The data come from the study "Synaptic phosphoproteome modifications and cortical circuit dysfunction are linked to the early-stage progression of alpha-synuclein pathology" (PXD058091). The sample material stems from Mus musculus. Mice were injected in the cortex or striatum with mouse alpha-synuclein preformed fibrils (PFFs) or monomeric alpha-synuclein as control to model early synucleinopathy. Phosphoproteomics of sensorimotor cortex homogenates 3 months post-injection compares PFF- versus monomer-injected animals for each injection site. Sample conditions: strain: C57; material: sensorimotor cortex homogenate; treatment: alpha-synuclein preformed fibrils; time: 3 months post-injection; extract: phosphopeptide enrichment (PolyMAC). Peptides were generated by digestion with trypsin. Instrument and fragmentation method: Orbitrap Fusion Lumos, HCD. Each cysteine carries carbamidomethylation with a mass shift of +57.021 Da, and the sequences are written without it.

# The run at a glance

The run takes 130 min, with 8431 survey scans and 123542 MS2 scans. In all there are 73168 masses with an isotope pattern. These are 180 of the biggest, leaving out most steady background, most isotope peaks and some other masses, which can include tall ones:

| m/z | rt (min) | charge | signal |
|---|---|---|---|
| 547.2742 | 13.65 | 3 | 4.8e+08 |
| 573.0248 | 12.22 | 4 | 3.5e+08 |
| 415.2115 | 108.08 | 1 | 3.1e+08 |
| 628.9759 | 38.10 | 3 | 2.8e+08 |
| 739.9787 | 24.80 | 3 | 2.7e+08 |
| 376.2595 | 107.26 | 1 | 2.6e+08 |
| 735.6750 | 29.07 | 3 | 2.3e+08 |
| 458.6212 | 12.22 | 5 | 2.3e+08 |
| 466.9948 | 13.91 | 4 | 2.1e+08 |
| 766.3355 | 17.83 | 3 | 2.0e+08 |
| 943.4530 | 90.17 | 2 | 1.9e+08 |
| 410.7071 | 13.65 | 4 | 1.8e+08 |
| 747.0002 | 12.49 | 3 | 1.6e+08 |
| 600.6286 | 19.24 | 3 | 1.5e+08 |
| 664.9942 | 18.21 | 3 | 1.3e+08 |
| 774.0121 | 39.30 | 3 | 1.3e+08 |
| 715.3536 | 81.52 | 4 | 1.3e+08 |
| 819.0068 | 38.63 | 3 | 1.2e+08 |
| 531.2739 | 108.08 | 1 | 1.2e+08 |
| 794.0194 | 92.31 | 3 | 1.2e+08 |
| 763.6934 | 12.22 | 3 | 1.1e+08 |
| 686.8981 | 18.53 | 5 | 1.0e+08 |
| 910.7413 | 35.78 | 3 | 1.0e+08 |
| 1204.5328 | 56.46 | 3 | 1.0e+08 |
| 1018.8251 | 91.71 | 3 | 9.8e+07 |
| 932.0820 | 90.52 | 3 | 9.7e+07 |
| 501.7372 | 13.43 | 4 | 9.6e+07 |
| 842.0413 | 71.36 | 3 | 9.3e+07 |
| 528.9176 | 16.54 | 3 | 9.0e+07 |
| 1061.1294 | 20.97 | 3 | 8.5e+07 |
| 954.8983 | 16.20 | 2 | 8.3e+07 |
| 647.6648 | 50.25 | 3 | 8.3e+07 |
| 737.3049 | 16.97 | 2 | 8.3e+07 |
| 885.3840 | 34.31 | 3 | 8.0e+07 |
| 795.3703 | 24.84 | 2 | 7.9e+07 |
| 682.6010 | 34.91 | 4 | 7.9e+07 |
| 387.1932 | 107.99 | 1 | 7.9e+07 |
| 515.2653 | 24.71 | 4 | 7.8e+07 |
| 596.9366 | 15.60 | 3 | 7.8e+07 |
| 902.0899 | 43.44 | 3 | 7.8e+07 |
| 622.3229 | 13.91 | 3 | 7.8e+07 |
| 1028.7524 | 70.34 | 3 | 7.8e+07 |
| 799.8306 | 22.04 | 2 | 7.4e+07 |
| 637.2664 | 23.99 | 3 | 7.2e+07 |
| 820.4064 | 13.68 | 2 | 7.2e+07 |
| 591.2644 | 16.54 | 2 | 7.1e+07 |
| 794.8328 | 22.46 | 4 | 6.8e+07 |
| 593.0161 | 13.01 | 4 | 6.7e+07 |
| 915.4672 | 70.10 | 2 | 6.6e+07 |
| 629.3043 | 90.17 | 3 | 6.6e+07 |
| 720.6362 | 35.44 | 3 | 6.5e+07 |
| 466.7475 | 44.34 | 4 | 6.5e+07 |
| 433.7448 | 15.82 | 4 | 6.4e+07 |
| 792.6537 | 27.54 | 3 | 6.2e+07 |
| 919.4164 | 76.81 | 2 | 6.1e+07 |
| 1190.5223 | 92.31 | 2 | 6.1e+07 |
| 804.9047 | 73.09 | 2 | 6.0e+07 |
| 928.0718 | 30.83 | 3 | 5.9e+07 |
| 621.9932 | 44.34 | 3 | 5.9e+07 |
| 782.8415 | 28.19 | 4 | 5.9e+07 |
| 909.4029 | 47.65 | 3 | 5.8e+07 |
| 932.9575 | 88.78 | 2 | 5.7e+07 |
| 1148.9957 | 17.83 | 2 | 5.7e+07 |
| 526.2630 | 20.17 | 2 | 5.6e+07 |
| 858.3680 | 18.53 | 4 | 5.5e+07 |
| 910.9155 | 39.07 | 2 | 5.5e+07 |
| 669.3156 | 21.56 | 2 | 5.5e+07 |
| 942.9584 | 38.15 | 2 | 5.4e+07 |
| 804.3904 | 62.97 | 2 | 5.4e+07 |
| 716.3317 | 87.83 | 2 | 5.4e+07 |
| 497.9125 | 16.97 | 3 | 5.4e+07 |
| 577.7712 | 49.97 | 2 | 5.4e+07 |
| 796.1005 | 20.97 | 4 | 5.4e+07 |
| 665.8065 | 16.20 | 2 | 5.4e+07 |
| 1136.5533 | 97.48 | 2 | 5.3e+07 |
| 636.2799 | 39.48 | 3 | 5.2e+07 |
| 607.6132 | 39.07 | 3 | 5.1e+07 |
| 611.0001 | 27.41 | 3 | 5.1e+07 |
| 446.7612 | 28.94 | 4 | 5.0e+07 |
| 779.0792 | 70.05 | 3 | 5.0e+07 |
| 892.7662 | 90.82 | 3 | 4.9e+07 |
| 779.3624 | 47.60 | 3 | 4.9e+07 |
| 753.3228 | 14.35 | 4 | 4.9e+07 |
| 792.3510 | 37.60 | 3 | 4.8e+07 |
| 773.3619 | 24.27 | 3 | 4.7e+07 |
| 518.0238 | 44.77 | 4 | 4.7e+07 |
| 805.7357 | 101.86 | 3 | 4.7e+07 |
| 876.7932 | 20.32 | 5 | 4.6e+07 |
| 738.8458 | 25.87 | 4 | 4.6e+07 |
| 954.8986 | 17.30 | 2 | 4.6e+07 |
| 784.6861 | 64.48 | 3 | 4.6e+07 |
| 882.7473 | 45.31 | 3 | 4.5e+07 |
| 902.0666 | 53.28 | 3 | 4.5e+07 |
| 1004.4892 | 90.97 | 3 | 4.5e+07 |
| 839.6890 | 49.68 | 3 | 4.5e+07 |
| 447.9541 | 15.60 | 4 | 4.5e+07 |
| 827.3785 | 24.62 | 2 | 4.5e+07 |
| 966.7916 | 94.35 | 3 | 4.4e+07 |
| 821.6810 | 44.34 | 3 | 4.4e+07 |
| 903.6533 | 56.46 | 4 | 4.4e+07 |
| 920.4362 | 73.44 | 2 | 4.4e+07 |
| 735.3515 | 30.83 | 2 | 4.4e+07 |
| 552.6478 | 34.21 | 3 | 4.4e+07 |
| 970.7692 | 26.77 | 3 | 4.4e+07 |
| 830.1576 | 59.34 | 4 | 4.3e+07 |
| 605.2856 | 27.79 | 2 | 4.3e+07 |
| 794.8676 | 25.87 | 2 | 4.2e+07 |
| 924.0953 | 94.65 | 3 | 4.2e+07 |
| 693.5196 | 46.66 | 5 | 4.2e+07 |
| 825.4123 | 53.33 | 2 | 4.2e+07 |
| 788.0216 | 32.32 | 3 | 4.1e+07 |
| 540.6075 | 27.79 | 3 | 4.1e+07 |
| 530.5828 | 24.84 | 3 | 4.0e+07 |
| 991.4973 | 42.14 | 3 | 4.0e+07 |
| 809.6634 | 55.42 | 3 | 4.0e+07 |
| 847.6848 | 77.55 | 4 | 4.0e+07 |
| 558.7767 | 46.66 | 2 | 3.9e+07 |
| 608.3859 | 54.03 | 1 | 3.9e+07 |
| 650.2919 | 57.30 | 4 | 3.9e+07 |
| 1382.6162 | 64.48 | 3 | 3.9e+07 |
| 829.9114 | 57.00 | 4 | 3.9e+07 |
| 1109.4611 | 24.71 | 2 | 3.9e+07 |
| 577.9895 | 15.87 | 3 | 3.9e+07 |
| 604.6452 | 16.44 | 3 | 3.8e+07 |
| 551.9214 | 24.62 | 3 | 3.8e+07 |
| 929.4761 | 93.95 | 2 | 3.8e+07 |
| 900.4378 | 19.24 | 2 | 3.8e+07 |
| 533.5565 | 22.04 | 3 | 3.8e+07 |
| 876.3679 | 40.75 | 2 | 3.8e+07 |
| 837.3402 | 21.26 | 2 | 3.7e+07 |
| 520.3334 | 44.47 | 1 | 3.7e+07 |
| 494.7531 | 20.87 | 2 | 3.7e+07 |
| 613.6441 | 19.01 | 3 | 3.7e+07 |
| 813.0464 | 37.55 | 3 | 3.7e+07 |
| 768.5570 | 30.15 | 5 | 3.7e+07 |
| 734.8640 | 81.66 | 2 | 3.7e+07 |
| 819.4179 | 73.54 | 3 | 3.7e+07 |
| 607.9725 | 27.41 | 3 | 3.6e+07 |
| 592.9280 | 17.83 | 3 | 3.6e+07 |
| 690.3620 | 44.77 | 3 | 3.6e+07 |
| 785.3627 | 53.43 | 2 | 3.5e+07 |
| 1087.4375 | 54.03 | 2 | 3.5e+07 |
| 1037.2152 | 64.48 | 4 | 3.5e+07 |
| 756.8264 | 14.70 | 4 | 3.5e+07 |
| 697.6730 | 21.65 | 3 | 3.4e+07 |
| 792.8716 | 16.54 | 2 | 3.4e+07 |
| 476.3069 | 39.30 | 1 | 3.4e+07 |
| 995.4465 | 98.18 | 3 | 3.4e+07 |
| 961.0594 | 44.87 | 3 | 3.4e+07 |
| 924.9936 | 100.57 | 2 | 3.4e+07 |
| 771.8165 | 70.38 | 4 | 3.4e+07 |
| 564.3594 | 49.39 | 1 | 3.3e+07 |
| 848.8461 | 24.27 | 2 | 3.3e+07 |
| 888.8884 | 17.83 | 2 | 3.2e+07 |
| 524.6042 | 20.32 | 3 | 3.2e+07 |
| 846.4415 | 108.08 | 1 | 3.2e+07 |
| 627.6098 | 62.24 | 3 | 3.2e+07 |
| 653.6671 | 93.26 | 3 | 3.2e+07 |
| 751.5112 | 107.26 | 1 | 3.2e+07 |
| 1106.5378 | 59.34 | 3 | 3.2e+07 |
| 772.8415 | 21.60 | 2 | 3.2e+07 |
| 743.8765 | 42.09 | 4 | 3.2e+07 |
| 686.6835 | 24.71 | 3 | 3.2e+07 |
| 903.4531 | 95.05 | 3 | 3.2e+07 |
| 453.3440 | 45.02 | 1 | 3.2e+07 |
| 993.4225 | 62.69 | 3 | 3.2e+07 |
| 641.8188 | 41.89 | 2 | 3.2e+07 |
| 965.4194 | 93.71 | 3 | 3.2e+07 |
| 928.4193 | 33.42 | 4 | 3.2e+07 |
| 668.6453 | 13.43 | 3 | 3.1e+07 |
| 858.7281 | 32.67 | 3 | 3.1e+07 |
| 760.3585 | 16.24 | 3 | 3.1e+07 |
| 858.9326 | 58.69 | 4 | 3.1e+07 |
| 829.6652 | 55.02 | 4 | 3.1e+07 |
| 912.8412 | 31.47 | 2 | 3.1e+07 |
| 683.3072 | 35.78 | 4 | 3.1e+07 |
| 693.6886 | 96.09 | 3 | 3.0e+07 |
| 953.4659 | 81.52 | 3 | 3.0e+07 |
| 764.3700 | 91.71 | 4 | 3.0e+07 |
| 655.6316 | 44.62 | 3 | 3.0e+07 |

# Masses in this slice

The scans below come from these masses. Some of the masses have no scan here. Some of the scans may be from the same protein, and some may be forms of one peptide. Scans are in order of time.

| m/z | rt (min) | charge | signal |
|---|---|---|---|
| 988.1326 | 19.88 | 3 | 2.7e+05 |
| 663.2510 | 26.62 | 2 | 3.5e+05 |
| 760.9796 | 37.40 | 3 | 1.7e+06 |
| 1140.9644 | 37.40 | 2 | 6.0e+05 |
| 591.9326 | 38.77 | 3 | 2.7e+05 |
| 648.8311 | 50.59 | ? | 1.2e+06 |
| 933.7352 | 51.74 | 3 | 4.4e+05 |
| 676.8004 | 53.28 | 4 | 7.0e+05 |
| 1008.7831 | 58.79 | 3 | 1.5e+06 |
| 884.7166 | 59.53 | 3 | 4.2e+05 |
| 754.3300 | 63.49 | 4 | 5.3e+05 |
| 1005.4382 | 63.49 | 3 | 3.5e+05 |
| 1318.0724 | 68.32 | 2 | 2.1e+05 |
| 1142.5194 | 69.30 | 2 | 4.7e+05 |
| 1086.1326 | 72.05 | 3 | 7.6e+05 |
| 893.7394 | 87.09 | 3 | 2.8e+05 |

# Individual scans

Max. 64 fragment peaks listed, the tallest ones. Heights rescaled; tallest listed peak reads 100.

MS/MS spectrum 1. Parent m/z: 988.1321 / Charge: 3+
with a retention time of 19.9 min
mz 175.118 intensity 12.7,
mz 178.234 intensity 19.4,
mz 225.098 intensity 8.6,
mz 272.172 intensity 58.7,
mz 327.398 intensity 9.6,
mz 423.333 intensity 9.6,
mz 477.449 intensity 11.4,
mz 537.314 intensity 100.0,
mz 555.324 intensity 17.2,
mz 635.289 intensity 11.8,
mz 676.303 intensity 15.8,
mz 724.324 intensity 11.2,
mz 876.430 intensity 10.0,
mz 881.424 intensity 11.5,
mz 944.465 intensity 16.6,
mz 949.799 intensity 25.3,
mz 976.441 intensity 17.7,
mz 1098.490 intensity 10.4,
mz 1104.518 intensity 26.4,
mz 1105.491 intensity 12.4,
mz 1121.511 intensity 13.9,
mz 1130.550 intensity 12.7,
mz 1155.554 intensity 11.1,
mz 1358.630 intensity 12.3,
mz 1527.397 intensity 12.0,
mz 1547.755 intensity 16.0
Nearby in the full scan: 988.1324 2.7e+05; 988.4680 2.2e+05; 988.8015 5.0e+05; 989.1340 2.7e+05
Fragment ions: [(175.118, "y1 +R"), (272.172, "y2 +P"), (635.289, "y5 +PVS(ph)"), (1358.630, "y11"), (1121.511, "b11"), (537.314, "y5-H3PO4"), (876.430, "y8-H3PO4"), (1547.755, "y14-H3PO4"), (676.303, "b7-NH3"), (976.441, "b10-NH3"), (1104.518, "b11-NH3"), (1155.554, "b22-H2O^2+"), (225.098, "int SH")]
Peptide matches:
#1 QGPVSHSATQQPVTADKQQSHDPVS(ph)PR: high, 90%
From: WW domain-containing adapter protein with coiled-coil (Wac, Q924H7)

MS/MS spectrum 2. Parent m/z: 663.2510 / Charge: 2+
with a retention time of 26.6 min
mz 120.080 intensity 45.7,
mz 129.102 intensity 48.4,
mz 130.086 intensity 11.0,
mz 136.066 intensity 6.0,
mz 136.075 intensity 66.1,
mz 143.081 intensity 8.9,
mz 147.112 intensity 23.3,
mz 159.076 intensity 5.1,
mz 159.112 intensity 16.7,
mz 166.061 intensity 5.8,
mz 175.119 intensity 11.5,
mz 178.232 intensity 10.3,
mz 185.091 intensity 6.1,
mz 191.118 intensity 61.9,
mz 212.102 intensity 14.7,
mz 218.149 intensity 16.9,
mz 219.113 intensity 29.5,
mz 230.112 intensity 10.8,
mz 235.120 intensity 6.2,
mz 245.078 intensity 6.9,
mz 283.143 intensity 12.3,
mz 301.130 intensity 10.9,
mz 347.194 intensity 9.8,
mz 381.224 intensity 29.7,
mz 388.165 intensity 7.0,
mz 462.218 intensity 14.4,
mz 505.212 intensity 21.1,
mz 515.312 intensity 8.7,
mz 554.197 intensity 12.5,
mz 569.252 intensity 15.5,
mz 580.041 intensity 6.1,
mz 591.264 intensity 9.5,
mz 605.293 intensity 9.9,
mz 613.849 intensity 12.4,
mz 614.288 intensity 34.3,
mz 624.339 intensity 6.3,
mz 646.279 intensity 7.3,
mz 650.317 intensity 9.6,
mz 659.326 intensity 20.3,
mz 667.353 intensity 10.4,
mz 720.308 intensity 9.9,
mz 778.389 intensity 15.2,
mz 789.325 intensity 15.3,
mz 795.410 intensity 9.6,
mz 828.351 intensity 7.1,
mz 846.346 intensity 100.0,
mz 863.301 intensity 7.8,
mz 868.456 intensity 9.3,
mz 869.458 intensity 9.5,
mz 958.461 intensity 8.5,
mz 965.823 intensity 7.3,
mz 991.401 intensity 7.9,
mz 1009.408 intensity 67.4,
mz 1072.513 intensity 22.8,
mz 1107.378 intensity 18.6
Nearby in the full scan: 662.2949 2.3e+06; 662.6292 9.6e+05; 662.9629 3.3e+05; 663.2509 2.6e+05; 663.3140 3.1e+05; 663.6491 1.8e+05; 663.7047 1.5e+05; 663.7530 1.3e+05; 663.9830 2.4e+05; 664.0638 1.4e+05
Fragment ions: [(147.112, "y1 +K"), (218.149, "y2 +A"), (347.194, "y3 +E"), (462.218, "y4 +D"), (591.264, "y5 +E"), (720.308, "y6 +E"), (1107.378, "y9 +YGS(ph)"), (554.197, "y9^2+"), (219.113, "b2 +AF"), (129.102, "y1-H2O"), (130.086, "y1-NH3"), (789.325, "y7-H3PO4"), (846.346, "y8-H3PO4"), (1009.408, "y9-H3PO4"), (505.212, "y9-H3PO4^2+"), (191.118, "a2"), (245.078, "int ED"), (120.080, "F immonium"), (136.075, "Y immonium")]
Peptide matches:
#1 AFYGS(ph)EEDEAK: very high, 99%
From: AP-3 complex subunit beta-2 (Ap3b2, Q9JME5)

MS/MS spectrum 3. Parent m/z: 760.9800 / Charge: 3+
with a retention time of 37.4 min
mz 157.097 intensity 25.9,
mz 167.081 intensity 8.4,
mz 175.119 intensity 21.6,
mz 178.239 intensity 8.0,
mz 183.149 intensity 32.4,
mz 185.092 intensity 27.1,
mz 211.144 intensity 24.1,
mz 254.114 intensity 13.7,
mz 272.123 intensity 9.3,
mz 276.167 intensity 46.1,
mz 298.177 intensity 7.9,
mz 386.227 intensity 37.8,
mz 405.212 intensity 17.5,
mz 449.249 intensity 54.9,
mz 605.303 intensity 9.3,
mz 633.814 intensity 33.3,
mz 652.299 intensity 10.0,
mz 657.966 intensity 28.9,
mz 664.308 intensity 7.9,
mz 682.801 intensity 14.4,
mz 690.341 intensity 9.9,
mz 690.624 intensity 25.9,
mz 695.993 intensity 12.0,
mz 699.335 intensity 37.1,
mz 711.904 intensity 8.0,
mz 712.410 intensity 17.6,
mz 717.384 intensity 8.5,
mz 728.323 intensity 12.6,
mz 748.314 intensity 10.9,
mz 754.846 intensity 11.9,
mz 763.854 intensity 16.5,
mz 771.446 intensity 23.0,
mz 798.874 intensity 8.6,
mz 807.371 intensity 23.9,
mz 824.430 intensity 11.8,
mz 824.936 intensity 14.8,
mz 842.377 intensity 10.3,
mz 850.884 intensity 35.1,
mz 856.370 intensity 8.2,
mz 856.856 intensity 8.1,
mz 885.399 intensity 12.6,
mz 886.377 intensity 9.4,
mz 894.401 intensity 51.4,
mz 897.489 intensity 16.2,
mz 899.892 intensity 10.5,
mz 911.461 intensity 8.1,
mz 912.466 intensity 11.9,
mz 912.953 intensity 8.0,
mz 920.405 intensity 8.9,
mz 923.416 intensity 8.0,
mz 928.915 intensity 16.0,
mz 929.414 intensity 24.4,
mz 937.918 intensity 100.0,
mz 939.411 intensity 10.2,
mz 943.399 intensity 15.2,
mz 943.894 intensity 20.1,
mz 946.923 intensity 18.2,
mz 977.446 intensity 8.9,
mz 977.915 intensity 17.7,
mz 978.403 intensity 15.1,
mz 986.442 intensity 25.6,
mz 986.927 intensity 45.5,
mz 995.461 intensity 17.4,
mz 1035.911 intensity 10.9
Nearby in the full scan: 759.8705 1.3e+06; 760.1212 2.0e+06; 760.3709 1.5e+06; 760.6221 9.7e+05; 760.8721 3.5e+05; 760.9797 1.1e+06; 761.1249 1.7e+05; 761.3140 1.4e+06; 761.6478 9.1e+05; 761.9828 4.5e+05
Fragment ions: [(175.119, "y1 +R"), (276.167, "y2 +T"), (405.212, "y3 +E"), (771.446, "y6 +PLR"), (386.227, "y6^2+"), (995.461, "y8 +GS(ph)"), (211.144, "b2 +LP"), (298.177, "b3 +S"), (897.489, "y8-H3PO4"), (977.446, "y8-H2O"), (449.249, "y8-H3PO4^2+"), (682.801, "y12-H3PO4^2+"), (748.314, "y13-H3PO4^2+"), (183.149, "a2"), (728.323, "parent-H3PO4^3+"), (254.114, "int PSS-H2O"), (272.123, "int PSS")]
Peptide matches:
#1 LPSSSSEMGS(ph)QDGS(ph)PLRETR: very high, 98%
From: Glutathione hydrolase 7 (Ggt7, Q99JP7)

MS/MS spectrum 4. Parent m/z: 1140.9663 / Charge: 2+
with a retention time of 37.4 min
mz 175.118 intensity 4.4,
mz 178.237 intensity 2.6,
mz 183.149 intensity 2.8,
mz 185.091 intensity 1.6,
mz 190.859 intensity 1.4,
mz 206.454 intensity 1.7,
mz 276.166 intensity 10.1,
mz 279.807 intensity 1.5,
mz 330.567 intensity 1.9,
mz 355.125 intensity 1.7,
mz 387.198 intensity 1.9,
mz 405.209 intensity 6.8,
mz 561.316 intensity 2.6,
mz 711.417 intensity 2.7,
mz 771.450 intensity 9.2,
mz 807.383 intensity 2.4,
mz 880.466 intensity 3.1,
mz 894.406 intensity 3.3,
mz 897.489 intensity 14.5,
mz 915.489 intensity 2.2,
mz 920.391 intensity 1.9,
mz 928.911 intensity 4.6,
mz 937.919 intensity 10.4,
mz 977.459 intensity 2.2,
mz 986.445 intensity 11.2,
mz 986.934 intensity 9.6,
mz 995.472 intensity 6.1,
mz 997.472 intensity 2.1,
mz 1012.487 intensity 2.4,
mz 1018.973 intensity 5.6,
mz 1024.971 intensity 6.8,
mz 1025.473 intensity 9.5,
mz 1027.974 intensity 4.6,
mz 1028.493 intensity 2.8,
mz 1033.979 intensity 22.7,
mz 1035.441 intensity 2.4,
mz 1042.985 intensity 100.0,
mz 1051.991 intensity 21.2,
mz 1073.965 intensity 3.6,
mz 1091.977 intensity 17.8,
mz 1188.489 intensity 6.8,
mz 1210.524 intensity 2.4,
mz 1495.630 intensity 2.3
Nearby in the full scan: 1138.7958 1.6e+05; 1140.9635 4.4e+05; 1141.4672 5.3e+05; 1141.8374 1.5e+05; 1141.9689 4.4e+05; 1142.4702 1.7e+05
Fragment ions: [(175.118, "y1 +R"), (276.166, "y2 +T"), (405.209, "y3 +E"), (561.316, "y4 +R"), (771.450, "y6 +PL"), (995.472, "y8 +GS(ph)"), (387.198, "y3-H2O"), (897.489, "y8-H3PO4"), (977.459, "y8-H2O"), (1495.630, "y13-H3PO4"), (1035.441, "y19-H3PO4^2+"), (1188.489, "b12-H3PO4"), (183.149, "a2"), (1091.977, "parent-H3PO4^2+")]
Peptide matches:
#1 LPSSSSEMGS(ph)QDGS(ph)PLRETR: very low, 25%
#2 LPS(ph)SSSEMGSQDGS(ph)PLRETR: very low, 25%
#3 LPSS(ph)SSEMGSQDGS(ph)PLRETR: very low, 20%
#4 LPSSS(ph)SEMGSQDGS(ph)PLRETR: very low, 15%
From: Glutathione hydrolase 7 (Ggt7, Q99JP7), if the peptide is right

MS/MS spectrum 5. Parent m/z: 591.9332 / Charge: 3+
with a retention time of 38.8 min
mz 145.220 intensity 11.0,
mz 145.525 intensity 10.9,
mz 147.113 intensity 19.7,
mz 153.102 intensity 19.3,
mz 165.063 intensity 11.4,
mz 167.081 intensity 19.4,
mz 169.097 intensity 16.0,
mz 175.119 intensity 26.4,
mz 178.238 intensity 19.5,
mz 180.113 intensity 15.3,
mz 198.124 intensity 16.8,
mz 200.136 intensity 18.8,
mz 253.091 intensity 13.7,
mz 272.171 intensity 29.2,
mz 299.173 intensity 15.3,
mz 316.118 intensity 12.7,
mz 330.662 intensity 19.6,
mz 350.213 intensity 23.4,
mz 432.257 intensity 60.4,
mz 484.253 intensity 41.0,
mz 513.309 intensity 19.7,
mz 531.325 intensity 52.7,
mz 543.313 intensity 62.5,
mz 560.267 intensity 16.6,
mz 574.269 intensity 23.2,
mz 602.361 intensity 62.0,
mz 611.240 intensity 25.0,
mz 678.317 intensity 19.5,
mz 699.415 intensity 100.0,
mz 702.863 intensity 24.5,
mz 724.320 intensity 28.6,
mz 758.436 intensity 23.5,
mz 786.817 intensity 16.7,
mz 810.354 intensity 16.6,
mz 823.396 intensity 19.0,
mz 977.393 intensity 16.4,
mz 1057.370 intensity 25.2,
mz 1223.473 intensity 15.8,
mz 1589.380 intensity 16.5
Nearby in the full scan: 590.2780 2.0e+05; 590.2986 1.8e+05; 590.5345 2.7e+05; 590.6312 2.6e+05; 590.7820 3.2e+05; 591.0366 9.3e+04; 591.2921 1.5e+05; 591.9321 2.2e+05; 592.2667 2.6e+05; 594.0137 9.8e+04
Fragment ions: [(175.119, "y1 +R"), (432.257, "y4 +SGL"), (531.325, "y5 +V"), (602.361, "y6 +A"), (699.415, "y7 +P"), (350.213, "y7^2+"), (702.863, "y13^2+"), (513.309, "y5-H2O"), (977.393, "b9-H3PO4"), (1057.370, "b9-H2O"), (169.097, "int PA")]
Peptide matches:
#1 DSS(ph)PSRDYSPAVSGLR: moderate, 70%
#2 DS(ph)SPSRDYSPAVSGLR: very low, 20%
From: Microtubule-associated serine/threonine-protein kinase 1 (Mast1, Q9R1L5)

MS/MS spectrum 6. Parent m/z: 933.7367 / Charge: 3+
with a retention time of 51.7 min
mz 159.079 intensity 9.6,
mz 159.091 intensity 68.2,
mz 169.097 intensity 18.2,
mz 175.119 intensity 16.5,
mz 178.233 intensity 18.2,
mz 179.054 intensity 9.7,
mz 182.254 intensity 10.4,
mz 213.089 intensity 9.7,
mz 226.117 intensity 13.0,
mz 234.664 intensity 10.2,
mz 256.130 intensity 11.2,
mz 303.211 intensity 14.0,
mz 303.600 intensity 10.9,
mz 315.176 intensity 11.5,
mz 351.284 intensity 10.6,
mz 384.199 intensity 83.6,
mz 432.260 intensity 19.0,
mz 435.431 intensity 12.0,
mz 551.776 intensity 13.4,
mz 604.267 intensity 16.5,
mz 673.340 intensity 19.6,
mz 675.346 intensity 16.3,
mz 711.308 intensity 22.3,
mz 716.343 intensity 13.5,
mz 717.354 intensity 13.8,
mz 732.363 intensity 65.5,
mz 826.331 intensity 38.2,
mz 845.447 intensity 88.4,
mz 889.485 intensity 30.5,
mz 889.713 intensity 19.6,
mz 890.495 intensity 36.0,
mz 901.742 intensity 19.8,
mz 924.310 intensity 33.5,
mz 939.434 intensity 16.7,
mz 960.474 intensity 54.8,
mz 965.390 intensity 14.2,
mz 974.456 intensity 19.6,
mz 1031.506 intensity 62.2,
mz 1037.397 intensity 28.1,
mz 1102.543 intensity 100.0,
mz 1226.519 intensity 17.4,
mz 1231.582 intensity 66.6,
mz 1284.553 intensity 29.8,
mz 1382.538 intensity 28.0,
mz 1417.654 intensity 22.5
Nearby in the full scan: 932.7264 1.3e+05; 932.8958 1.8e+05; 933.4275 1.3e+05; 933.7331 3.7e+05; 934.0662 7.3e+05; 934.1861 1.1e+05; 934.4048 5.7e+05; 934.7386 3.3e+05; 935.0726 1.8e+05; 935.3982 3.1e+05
Fragment ions: [(303.211, "y2 +RK"), (432.260, "y3 +E"), (675.346, "y5 +NE"), (732.363, "y6 +G"), (845.447, "y7 +L"), (960.474, "y8 +D"), (1031.506, "y9 +A"), (1102.543, "y10 +A"), (551.776, "y10^2+"), (1231.582, "y11 +E"), (1417.654, "y12 +W"), (315.176, "b3 +RSA"), (924.310, "b8"), (1037.397, "b9 +L"), (1382.538, "b13"), (384.199, "b4-H3PO4"), (711.308, "b7-H3PO4"), (826.331, "b8-H3PO4"), (939.434, "b9-H3PO4"), (1284.553, "b13-H3PO4"), (213.089, "int PD"), (159.091, "W immonium")]
Peptide matches:
#1 RSAS(ph)PDDDLGSSNWEAADLGNEERK: high, 95%
From: Small acidic protein (Smap, Q9R0P4)

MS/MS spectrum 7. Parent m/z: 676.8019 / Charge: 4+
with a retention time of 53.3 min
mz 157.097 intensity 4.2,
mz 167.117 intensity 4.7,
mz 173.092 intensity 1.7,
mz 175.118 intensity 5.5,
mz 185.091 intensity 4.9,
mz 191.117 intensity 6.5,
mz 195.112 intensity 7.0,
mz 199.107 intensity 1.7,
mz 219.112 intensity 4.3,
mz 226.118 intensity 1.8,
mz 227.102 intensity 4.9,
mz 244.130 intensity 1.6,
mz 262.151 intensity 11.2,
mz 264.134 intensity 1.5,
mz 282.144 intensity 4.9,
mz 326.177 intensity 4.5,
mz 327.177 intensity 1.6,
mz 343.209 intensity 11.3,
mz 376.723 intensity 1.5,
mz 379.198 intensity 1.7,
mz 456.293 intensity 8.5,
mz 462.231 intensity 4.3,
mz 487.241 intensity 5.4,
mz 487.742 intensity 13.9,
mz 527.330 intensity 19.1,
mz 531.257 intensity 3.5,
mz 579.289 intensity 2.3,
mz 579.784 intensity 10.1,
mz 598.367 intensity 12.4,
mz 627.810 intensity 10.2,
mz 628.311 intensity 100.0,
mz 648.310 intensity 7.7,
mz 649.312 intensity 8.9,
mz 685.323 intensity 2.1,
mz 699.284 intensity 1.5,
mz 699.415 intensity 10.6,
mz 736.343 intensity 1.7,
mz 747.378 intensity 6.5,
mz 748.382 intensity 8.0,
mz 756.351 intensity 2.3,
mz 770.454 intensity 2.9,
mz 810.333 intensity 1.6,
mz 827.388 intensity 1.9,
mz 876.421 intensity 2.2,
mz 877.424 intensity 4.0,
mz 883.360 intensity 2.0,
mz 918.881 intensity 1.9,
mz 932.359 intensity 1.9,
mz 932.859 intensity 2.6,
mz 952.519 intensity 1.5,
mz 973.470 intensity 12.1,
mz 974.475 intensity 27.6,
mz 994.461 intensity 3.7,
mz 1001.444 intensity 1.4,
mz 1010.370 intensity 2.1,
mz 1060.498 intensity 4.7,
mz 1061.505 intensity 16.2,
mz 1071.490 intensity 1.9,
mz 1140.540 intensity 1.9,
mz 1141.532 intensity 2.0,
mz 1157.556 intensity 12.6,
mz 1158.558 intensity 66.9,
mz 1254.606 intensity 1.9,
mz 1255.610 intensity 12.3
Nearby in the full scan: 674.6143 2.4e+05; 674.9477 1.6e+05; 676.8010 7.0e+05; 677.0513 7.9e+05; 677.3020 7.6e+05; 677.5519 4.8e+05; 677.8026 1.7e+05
Fragment ions: [(175.118, "y1 +R"), (343.209, "y3 +PA"), (456.293, "y4 +L"), (527.330, "y5 +A"), (598.367, "y6 +A"), (699.415, "y7 +T"), (770.454, "y8 +A"), (219.112, "b2 +AF"), (932.359, "b17^2+"), (376.723, "y8-H2O^2+"), (952.519, "y10-H2O"), (1010.370, "b9-H3PO4"), (883.360, "b17-H3PO4^2+"), (918.881, "b18-H3PO4^2+"), (191.117, "a2"), (932.859, "b17^2+ iso1")]
Peptide matches:
#1 AFYGS(ph)EEDEAKGPGSEEAATAALPAR: moderate, 65%
#2 AFYGSEEDEAKGPGS(ph)EEAATAALPAR: very low, 25%
From: AP-3 complex subunit beta-2 (Ap3b2, Q9JME5)

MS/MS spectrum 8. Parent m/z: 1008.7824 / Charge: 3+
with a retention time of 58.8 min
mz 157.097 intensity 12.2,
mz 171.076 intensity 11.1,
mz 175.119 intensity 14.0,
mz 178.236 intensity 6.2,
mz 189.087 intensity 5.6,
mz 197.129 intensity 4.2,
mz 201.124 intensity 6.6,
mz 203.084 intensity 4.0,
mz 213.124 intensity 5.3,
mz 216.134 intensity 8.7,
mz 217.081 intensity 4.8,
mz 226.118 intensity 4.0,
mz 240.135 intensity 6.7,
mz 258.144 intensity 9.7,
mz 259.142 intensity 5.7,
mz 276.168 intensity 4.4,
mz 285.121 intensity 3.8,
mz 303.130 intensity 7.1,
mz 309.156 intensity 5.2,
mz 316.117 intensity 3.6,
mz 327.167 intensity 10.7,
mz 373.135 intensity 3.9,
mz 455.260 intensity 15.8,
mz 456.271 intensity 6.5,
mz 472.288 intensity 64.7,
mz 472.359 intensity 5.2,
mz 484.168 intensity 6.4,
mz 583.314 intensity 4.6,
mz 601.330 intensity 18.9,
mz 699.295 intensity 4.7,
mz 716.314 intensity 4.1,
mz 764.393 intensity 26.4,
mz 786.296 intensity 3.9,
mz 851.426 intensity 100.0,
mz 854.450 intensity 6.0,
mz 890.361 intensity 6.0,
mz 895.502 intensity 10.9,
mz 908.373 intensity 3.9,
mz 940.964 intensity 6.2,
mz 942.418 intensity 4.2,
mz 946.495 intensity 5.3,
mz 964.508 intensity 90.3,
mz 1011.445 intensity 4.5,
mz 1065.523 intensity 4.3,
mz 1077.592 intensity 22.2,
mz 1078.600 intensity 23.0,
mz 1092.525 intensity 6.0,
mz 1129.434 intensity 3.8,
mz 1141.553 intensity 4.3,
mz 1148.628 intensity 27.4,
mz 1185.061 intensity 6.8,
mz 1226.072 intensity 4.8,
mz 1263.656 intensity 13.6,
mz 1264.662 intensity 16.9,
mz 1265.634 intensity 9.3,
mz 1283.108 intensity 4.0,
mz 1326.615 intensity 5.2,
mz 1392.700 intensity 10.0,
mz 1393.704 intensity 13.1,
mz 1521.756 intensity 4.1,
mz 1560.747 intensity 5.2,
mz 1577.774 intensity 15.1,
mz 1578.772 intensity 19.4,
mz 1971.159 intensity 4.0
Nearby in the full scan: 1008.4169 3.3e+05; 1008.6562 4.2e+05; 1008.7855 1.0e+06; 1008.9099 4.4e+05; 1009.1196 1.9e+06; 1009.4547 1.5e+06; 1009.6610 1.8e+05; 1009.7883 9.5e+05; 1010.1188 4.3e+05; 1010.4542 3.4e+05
Fragment ions: [(175.119, "y1 +R"), (276.168, "y2 +T"), (472.288, "y4 +PV"), (601.330, "y5 +E"), (764.393, "y6 +Y"), (851.426, "y7 +S"), (964.508, "y8 +L"), (1077.592, "y9 +I"), (1148.628, "y10 +A"), (1263.656, "y11 +D"), (1392.700, "y12 +E"), (1577.774, "y14 +GQ"), (157.097, "b2 +GV"), (258.144, "b3 +T"), (259.142, "y2-NH3"), (455.260, "y4-NH3"), (583.314, "y5-H2O"), (946.495, "y8-H2O"), (1560.747, "y14-NH3"), (240.135, "b3-H2O"), (327.167, "b4-H2O"), (171.076, "int TS-H2O"), (189.087, "int TS"), (197.129, "int PV"), (201.124, "int VT"), (216.134, "int SK"), (217.081, "int SE"), (285.121, "int TSN-H2O"), (303.130, "int TSN"), (373.135, "int QED"), (1078.600, "y9 iso1"), (1264.662, "y11 iso1"), (1393.704, "y12 iso1"), (1578.772, "y14 iso1")]
Peptide matches:
#1 GVTSNTS(ph)DSESSSKGQEDAILSYEPVTR: very low, 25%
#2 GVTSNTSDS(ph)ESSSKGQEDAILSYEPVTR: very low, 15%
#3 GVTSNTSDSESS(ph)SKGQEDAILSYEPVTR: very low, 15%
#4 GVTSNTSDSES(ph)SSKGQEDAILSYEPVTR: very low, 15%
From: Disks large homolog 3 (Dlg3, P70175), if the peptide is right

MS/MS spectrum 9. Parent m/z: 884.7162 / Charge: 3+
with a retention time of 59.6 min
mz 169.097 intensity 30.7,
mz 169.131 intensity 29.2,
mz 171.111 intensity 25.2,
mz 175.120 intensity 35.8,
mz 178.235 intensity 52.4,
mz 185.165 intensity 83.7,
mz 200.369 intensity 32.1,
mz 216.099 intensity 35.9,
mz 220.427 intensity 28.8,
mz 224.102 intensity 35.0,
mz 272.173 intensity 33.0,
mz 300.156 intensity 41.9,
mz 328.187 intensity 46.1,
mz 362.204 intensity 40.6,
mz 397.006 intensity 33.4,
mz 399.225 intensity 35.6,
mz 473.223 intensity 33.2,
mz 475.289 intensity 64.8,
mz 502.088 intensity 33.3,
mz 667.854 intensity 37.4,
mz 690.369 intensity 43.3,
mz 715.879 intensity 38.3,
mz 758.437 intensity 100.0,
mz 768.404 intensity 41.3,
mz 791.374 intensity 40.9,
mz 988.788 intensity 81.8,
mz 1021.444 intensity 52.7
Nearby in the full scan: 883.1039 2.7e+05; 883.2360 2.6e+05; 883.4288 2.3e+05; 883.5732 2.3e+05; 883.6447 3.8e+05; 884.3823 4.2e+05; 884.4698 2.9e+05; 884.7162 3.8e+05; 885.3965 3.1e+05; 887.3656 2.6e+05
Fragment ions: [(362.204, "y4"), (475.289, "y5 +L"), (758.437, "y8 +PSV"), (328.187, "b3 +LVD"), (399.225, "b4 +A"), (185.165, "a2"), (216.099, "int GAS"), (300.156, "int DAI")]
Peptide matches:
#1 LVDAICDKMS(ph)DSM(ox)DTDPSVLGASK via the M+1 peak: very low, 30%
#2 LVDAICDKM(ox)SDSMDT(ph)DPSVLGASK via the M+1 peak: very low, 25%
#3 LVDAICDKM(ox)SDS(ph)MDTDPSVLGASK via the M+1 peak: very low, 20%
#4 LVDAICDKM(ox)S(ph)DSMDTDPSVLGASK via the M+1 peak: very low, 15%
From: Ras-related protein Rab-3B (Rab3b, Q9CZT8)

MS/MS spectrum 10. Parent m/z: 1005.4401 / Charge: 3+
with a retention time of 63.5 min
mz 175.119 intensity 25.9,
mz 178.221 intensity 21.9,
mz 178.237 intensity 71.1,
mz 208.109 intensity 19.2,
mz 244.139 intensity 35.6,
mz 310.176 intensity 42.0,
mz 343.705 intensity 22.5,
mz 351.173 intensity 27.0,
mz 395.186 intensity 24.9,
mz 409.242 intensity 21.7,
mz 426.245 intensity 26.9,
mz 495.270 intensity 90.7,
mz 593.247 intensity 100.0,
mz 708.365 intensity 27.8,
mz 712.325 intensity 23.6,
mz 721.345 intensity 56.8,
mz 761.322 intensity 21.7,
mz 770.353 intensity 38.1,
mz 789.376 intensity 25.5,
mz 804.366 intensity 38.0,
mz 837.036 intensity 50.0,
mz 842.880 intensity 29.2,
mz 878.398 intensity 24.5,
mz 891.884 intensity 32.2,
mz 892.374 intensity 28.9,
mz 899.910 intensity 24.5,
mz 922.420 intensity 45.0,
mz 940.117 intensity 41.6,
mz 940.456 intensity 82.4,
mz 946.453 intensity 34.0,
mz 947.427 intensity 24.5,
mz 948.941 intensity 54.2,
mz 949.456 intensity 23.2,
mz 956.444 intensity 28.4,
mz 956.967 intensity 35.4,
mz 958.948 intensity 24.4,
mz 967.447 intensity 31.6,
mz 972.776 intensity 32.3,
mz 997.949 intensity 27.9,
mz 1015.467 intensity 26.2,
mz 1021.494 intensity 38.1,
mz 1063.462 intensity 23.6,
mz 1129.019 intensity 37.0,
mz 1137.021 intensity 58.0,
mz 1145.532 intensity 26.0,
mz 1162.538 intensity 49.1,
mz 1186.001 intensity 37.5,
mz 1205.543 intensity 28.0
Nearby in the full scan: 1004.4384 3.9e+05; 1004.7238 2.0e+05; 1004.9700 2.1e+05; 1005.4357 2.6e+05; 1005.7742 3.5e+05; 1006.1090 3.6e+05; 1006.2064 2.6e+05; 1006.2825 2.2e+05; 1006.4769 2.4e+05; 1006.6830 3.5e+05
Fragment ions: [(310.176, "y2 +YK"), (409.242, "y3 +V"), (922.420, "y7"), (1021.494, "y8 +V"), (1162.538, "y20^2+"), (244.139, "b2 +SR"), (593.247, "b10^2+"), (426.245, "b4-H3PO4"), (891.884, "b16-H3PO4^2+"), (997.949, "b18-H3PO4^2+"), (1063.462, "b19-H3PO4^2+"), (1186.001, "b21-H3PO4^2+"), (972.776, "parent-H3PO4^3+"), (351.173, "int NHV")]
Peptide matches:
#1 SRS(ph)LS(ph)PGRSPSSYDNEIVMMNHVYK: moderate, 65%
#2 S(ph)RSLS(ph)PGRSPSSYDNEIVMMNHVYK: very low, 10%
From: Microtubule-associated serine/threonine-protein kinase 1 (Mast1, Q9R1L5), if the peptide is right

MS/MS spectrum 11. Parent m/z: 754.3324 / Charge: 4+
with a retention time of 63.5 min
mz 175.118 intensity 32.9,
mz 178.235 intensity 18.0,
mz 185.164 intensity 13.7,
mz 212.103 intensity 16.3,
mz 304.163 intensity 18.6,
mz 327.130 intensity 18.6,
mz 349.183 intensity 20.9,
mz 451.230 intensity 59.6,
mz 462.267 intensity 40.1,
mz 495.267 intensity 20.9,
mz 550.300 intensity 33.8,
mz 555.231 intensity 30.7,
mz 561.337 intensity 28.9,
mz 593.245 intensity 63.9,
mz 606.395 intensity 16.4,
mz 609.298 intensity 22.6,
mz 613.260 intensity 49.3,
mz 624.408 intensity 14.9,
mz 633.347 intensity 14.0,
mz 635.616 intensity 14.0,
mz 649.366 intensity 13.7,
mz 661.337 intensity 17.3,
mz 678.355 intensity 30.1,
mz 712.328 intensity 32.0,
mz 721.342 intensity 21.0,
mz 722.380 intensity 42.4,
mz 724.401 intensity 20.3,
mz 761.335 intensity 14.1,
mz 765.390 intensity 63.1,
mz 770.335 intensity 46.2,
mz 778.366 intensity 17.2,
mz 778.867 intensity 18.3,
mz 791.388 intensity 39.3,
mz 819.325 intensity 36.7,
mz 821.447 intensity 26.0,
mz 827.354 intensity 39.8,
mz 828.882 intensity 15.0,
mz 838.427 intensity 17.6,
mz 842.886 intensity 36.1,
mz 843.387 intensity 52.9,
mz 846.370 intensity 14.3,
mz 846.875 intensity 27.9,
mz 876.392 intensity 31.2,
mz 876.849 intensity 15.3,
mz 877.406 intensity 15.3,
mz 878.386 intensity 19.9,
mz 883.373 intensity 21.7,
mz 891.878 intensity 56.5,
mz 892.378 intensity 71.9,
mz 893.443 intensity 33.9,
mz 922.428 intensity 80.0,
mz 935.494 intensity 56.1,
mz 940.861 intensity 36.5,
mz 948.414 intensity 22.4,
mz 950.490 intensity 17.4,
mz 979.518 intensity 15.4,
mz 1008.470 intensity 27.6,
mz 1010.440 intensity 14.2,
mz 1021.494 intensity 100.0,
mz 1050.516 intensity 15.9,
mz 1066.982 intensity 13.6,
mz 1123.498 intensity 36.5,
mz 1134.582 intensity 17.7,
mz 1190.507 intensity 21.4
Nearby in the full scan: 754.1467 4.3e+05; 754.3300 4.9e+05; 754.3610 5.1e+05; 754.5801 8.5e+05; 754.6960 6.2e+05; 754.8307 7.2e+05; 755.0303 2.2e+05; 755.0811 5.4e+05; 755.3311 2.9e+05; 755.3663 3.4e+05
Fragment ions: [(791.388, "y6"), (922.428, "y7 +M"), (1021.494, "y8 +V"), (1134.582, "y9 +I"), (593.245, "b10^2+"), (819.325, "b14^2+"), (940.861, "b16^2+ +NE"), (770.335, "b14-H3PO4^2+"), (827.354, "b15-H3PO4^2+"), (891.878, "b16-H3PO4^2+"), (948.414, "b17-H3PO4^2+"), (892.378, "b16-H3PO4^2+ iso1")]
Peptide matches:
#1 SRSLS(ph)PGRS(ph)PSSYDNEIVMMNHVYK: very low, 25%
#2 S(ph)RSLS(ph)PGRSPSSYDNEIVMMNHVYK: very low, 15%
#3 SRS(ph)LS(ph)PGRSPSSYDNEIVMMNHVYK: very low, 10%
#4 SRSLS(ph)PGRSPS(ph)SYDNEIVMMNHVYK: very low, 5%
From: Microtubule-associated serine/threonine-protein kinase 1 (Mast1, Q9R1L5), if the peptide is right

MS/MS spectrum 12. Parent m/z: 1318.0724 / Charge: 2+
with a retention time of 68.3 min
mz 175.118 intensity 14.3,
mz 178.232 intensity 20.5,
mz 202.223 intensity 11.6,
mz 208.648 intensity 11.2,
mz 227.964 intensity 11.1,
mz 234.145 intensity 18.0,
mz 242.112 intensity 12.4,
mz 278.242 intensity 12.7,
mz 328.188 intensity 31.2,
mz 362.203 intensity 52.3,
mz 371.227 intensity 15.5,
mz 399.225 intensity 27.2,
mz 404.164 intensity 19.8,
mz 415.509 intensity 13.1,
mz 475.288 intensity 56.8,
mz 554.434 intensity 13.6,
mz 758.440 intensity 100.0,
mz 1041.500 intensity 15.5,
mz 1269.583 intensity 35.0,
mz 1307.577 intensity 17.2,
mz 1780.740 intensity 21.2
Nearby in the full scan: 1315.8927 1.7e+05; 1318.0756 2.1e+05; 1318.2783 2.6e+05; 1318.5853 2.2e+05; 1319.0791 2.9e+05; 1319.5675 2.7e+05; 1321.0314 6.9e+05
Fragment ions: [(234.145, "y2 +SK"), (362.203, "y4 +GA"), (475.288, "y5 +L"), (758.440, "y8 +PSV"), (328.188, "b3 +LVD"), (399.225, "b4 +A"), (371.227, "a4")]
Peptide matches:
#1 LVDAICDKMS(ph)DSMDTDPSVLGASK: very low, 35%
#2 LVDAICDKMSDS(ph)MDTDPSVLGASK: very low, 30%
#3 LVDAICDKMSDSMDT(ph)DPSVLGASK: very low, 25%
From: Ras-related protein Rab-3B (Rab3b, Q9CZT8)

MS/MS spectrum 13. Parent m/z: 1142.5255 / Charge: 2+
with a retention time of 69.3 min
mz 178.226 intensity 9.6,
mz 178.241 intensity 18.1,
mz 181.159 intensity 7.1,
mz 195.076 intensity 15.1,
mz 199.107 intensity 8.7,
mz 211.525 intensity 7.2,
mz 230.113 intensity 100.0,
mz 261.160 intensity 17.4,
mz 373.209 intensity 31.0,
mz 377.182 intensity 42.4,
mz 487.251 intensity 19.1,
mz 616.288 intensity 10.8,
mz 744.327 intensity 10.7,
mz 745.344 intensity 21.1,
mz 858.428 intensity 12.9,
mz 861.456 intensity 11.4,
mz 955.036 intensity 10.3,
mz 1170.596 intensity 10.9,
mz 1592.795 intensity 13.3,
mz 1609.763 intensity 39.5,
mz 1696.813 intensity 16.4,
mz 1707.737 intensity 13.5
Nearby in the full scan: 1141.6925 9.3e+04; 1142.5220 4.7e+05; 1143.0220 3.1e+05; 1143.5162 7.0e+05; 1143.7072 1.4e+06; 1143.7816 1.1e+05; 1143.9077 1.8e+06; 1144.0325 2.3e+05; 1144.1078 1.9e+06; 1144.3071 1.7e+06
Fragment ions: [(373.209, "y3 +PEK"), (487.251, "y4 +N"), (616.288, "y5 +E"), (745.344, "y6 +E"), (858.428, "y7 +L"), (1707.737, "y14"), (230.113, "b2 +TQ"), (377.182, "b3 +F"), (1609.763, "y14-H3PO4"), (1696.813, "y15-H3PO4"), (199.107, "int PT"), (261.160, "int FL")]
Peptide matches:
#1 TQFLSPTQNES(ph)LLEENPEK: low, 55%
#2 TQFLSPT(ph)QNESLLEENPEK: low, 40%
From: AP-3 complex subunit beta-2 (Ap3b2, Q9JME5)

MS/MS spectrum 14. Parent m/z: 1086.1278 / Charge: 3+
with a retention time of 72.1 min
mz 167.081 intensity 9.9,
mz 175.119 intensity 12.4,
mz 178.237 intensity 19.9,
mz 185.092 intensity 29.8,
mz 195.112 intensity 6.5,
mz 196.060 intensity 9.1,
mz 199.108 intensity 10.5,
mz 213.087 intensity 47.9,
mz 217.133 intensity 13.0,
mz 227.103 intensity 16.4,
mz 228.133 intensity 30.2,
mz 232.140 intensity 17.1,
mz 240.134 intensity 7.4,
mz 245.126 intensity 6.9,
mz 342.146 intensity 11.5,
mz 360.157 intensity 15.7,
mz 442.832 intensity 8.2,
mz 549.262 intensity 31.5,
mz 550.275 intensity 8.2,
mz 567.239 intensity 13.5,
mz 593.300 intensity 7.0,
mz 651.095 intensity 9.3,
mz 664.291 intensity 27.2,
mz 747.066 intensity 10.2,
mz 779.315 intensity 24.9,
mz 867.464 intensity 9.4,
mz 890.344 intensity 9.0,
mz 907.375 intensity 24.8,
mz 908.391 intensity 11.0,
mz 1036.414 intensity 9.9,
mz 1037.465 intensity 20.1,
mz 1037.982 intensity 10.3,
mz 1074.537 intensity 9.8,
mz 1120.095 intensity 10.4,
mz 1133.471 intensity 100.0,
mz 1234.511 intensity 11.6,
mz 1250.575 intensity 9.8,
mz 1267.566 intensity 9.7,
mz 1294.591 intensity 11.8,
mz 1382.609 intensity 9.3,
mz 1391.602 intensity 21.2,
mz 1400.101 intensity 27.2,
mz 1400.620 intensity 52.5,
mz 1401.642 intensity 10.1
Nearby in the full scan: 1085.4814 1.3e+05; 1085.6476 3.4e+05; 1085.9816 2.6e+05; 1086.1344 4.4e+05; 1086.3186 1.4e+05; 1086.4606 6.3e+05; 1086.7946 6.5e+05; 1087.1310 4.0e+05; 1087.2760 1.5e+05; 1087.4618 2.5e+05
Fragment ions: [(175.119, "y1 +R"), (232.140, "y2 +G"), (549.262, "y5 +TSE"), (664.291, "y6 +D"), (779.315, "y7 +D"), (907.375, "y8 +Q"), (1036.414, "y9 +E"), (1133.471, "y10 +P"), (567.239, "y10^2+"), (1234.511, "y11 +T"), (213.087, "b2 +DP"), (360.157, "b3 +F"), (890.344, "y8-NH3"), (342.146, "b3-H2O"), (185.092, "a2"), (199.108, "int TP"), (217.133, "int PF-CO"), (227.103, "int PE"), (245.126, "int PF")]
Peptide matches:
#1 DPFPDVVRLEEQDS(ph)GGSNTPEQDDTSEGR: low, 50%
#2 DPFPDVVRLEEQDSGGS(ph)NTPEQDDTSEGR: very low, 35%
#3 DPFPDVVRLEEQDSGGSNT(ph)PEQDDTSEGR: very low, 5%
From: Microtubule-associated serine/threonine-protein kinase 1 (Mast1, Q9R1L5)

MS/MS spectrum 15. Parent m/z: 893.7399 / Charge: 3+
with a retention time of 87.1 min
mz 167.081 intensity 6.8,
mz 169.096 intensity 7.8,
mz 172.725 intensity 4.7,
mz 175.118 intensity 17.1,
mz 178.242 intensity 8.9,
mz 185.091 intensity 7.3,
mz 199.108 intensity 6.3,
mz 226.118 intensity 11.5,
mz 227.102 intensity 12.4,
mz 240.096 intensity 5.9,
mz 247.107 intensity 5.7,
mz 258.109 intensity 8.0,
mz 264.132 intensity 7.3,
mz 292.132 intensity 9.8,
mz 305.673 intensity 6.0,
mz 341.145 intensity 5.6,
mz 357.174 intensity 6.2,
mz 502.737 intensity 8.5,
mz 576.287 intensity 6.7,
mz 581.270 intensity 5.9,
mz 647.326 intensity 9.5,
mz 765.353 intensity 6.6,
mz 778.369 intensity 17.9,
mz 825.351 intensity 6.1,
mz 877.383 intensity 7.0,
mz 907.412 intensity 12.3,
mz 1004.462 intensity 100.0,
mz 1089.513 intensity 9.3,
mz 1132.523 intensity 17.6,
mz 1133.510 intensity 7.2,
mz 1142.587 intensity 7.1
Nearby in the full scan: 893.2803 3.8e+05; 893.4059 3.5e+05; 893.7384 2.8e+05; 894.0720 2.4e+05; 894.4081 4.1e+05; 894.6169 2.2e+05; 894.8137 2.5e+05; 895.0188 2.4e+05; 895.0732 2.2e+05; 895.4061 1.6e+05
Fragment ions: [(175.118, "y1 +R"), (576.287, "y4 +QCL"), (647.326, "y5 +A"), (778.369, "y6 +M"), (907.412, "y7 +E"), (1004.462, "y8 +P"), (502.737, "y8^2+"), (1132.523, "y9 +Q"), (199.108, "int PE-CO"), (226.118, "int QP"), (227.102, "int PE"), (240.096, "int EQ-H2O"), (258.109, "int EQ"), (357.174, "int QVE")]
Peptide matches:
#1 FGFSSCTLQVEQYQPEMAQCLR: high, 90%
From: Probable proton-coupled zinc antiporter SLC30A3 (Slc30a3, P97441)

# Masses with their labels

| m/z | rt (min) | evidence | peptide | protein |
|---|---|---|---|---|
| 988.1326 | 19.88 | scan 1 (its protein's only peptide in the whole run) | QGPVSHSATQQPVTADKQQSHDPVS(ph)PR | Wac (rests on one peptide) |
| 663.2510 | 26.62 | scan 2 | AFYGS(ph)EEDEAK | Ap3b2 |
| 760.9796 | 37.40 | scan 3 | LPSSSSEMGS(ph)QDGS(ph)PLRETR | Ggt7 |
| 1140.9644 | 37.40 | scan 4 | LPSSSSEMGS(ph)QDGS(ph)PLRETR (only a guess) | Ggt7, if the peptide is right |
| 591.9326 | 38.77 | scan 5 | DSS(ph)PSRDYSPAVSGLR (site uncertain) | Mast1 |
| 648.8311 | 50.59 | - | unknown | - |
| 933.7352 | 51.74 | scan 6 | RSAS(ph)PDDDLGSSNWEAADLGNEERK | Smap |
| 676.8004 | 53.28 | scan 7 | AFYGS(ph)EEDEAKGPGSEEAATAALPAR (site uncertain) | Ap3b2 |
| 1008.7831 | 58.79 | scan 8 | GVTSNTS(ph)DSESSSKGQEDAILSYEPVTR (only a guess) | Dlg3, if the peptide is right |
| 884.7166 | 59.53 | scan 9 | LVDAICDKMS(ph)DSM(ox)DTDPSVLGASK via the M+1 peak (site uncertain) | Rab3b |
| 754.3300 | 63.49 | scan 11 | SRSLS(ph)PGRS(ph)PSSYDNEIVMMNHVYK (only a guess) | Mast1, if the peptide is right |
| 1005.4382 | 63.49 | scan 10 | SRS(ph)LS(ph)PGRSPSSYDNEIVMMNHVYK (uncertain) | Mast1, if the peptide is right |
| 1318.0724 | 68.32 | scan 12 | LVDAICDKMS(ph)DSMDTDPSVLGASK (site uncertain) | Rab3b |
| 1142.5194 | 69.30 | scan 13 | TQFLSPTQNES(ph)LLEENPEK (site uncertain) | Ap3b2 |
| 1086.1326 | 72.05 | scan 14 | DPFPDVVRLEEQDS(ph)GGSNTPEQDDTSEGR (site uncertain) | Mast1 |
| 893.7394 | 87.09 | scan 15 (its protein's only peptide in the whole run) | FGFSSCTLQVEQYQPEMAQCLR | Slc30a3 (rests on one peptide) |

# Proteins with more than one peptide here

- Scans 2, 7 and 13: 3 peptides of AP-3 complex subunit beta-2 (Ap3b2, Q9JME5). These scans cover residues 249-293 of its 1082 residues.
- Scans 5 and 14: 2 peptides of Microtubule-associated serine/threonine-protein kinase 1 (Mast1, Q9R1L5). These scans cover residues 333-361 and 952-967 of its 1570 residues. Scans 10 and 11 may belong here too.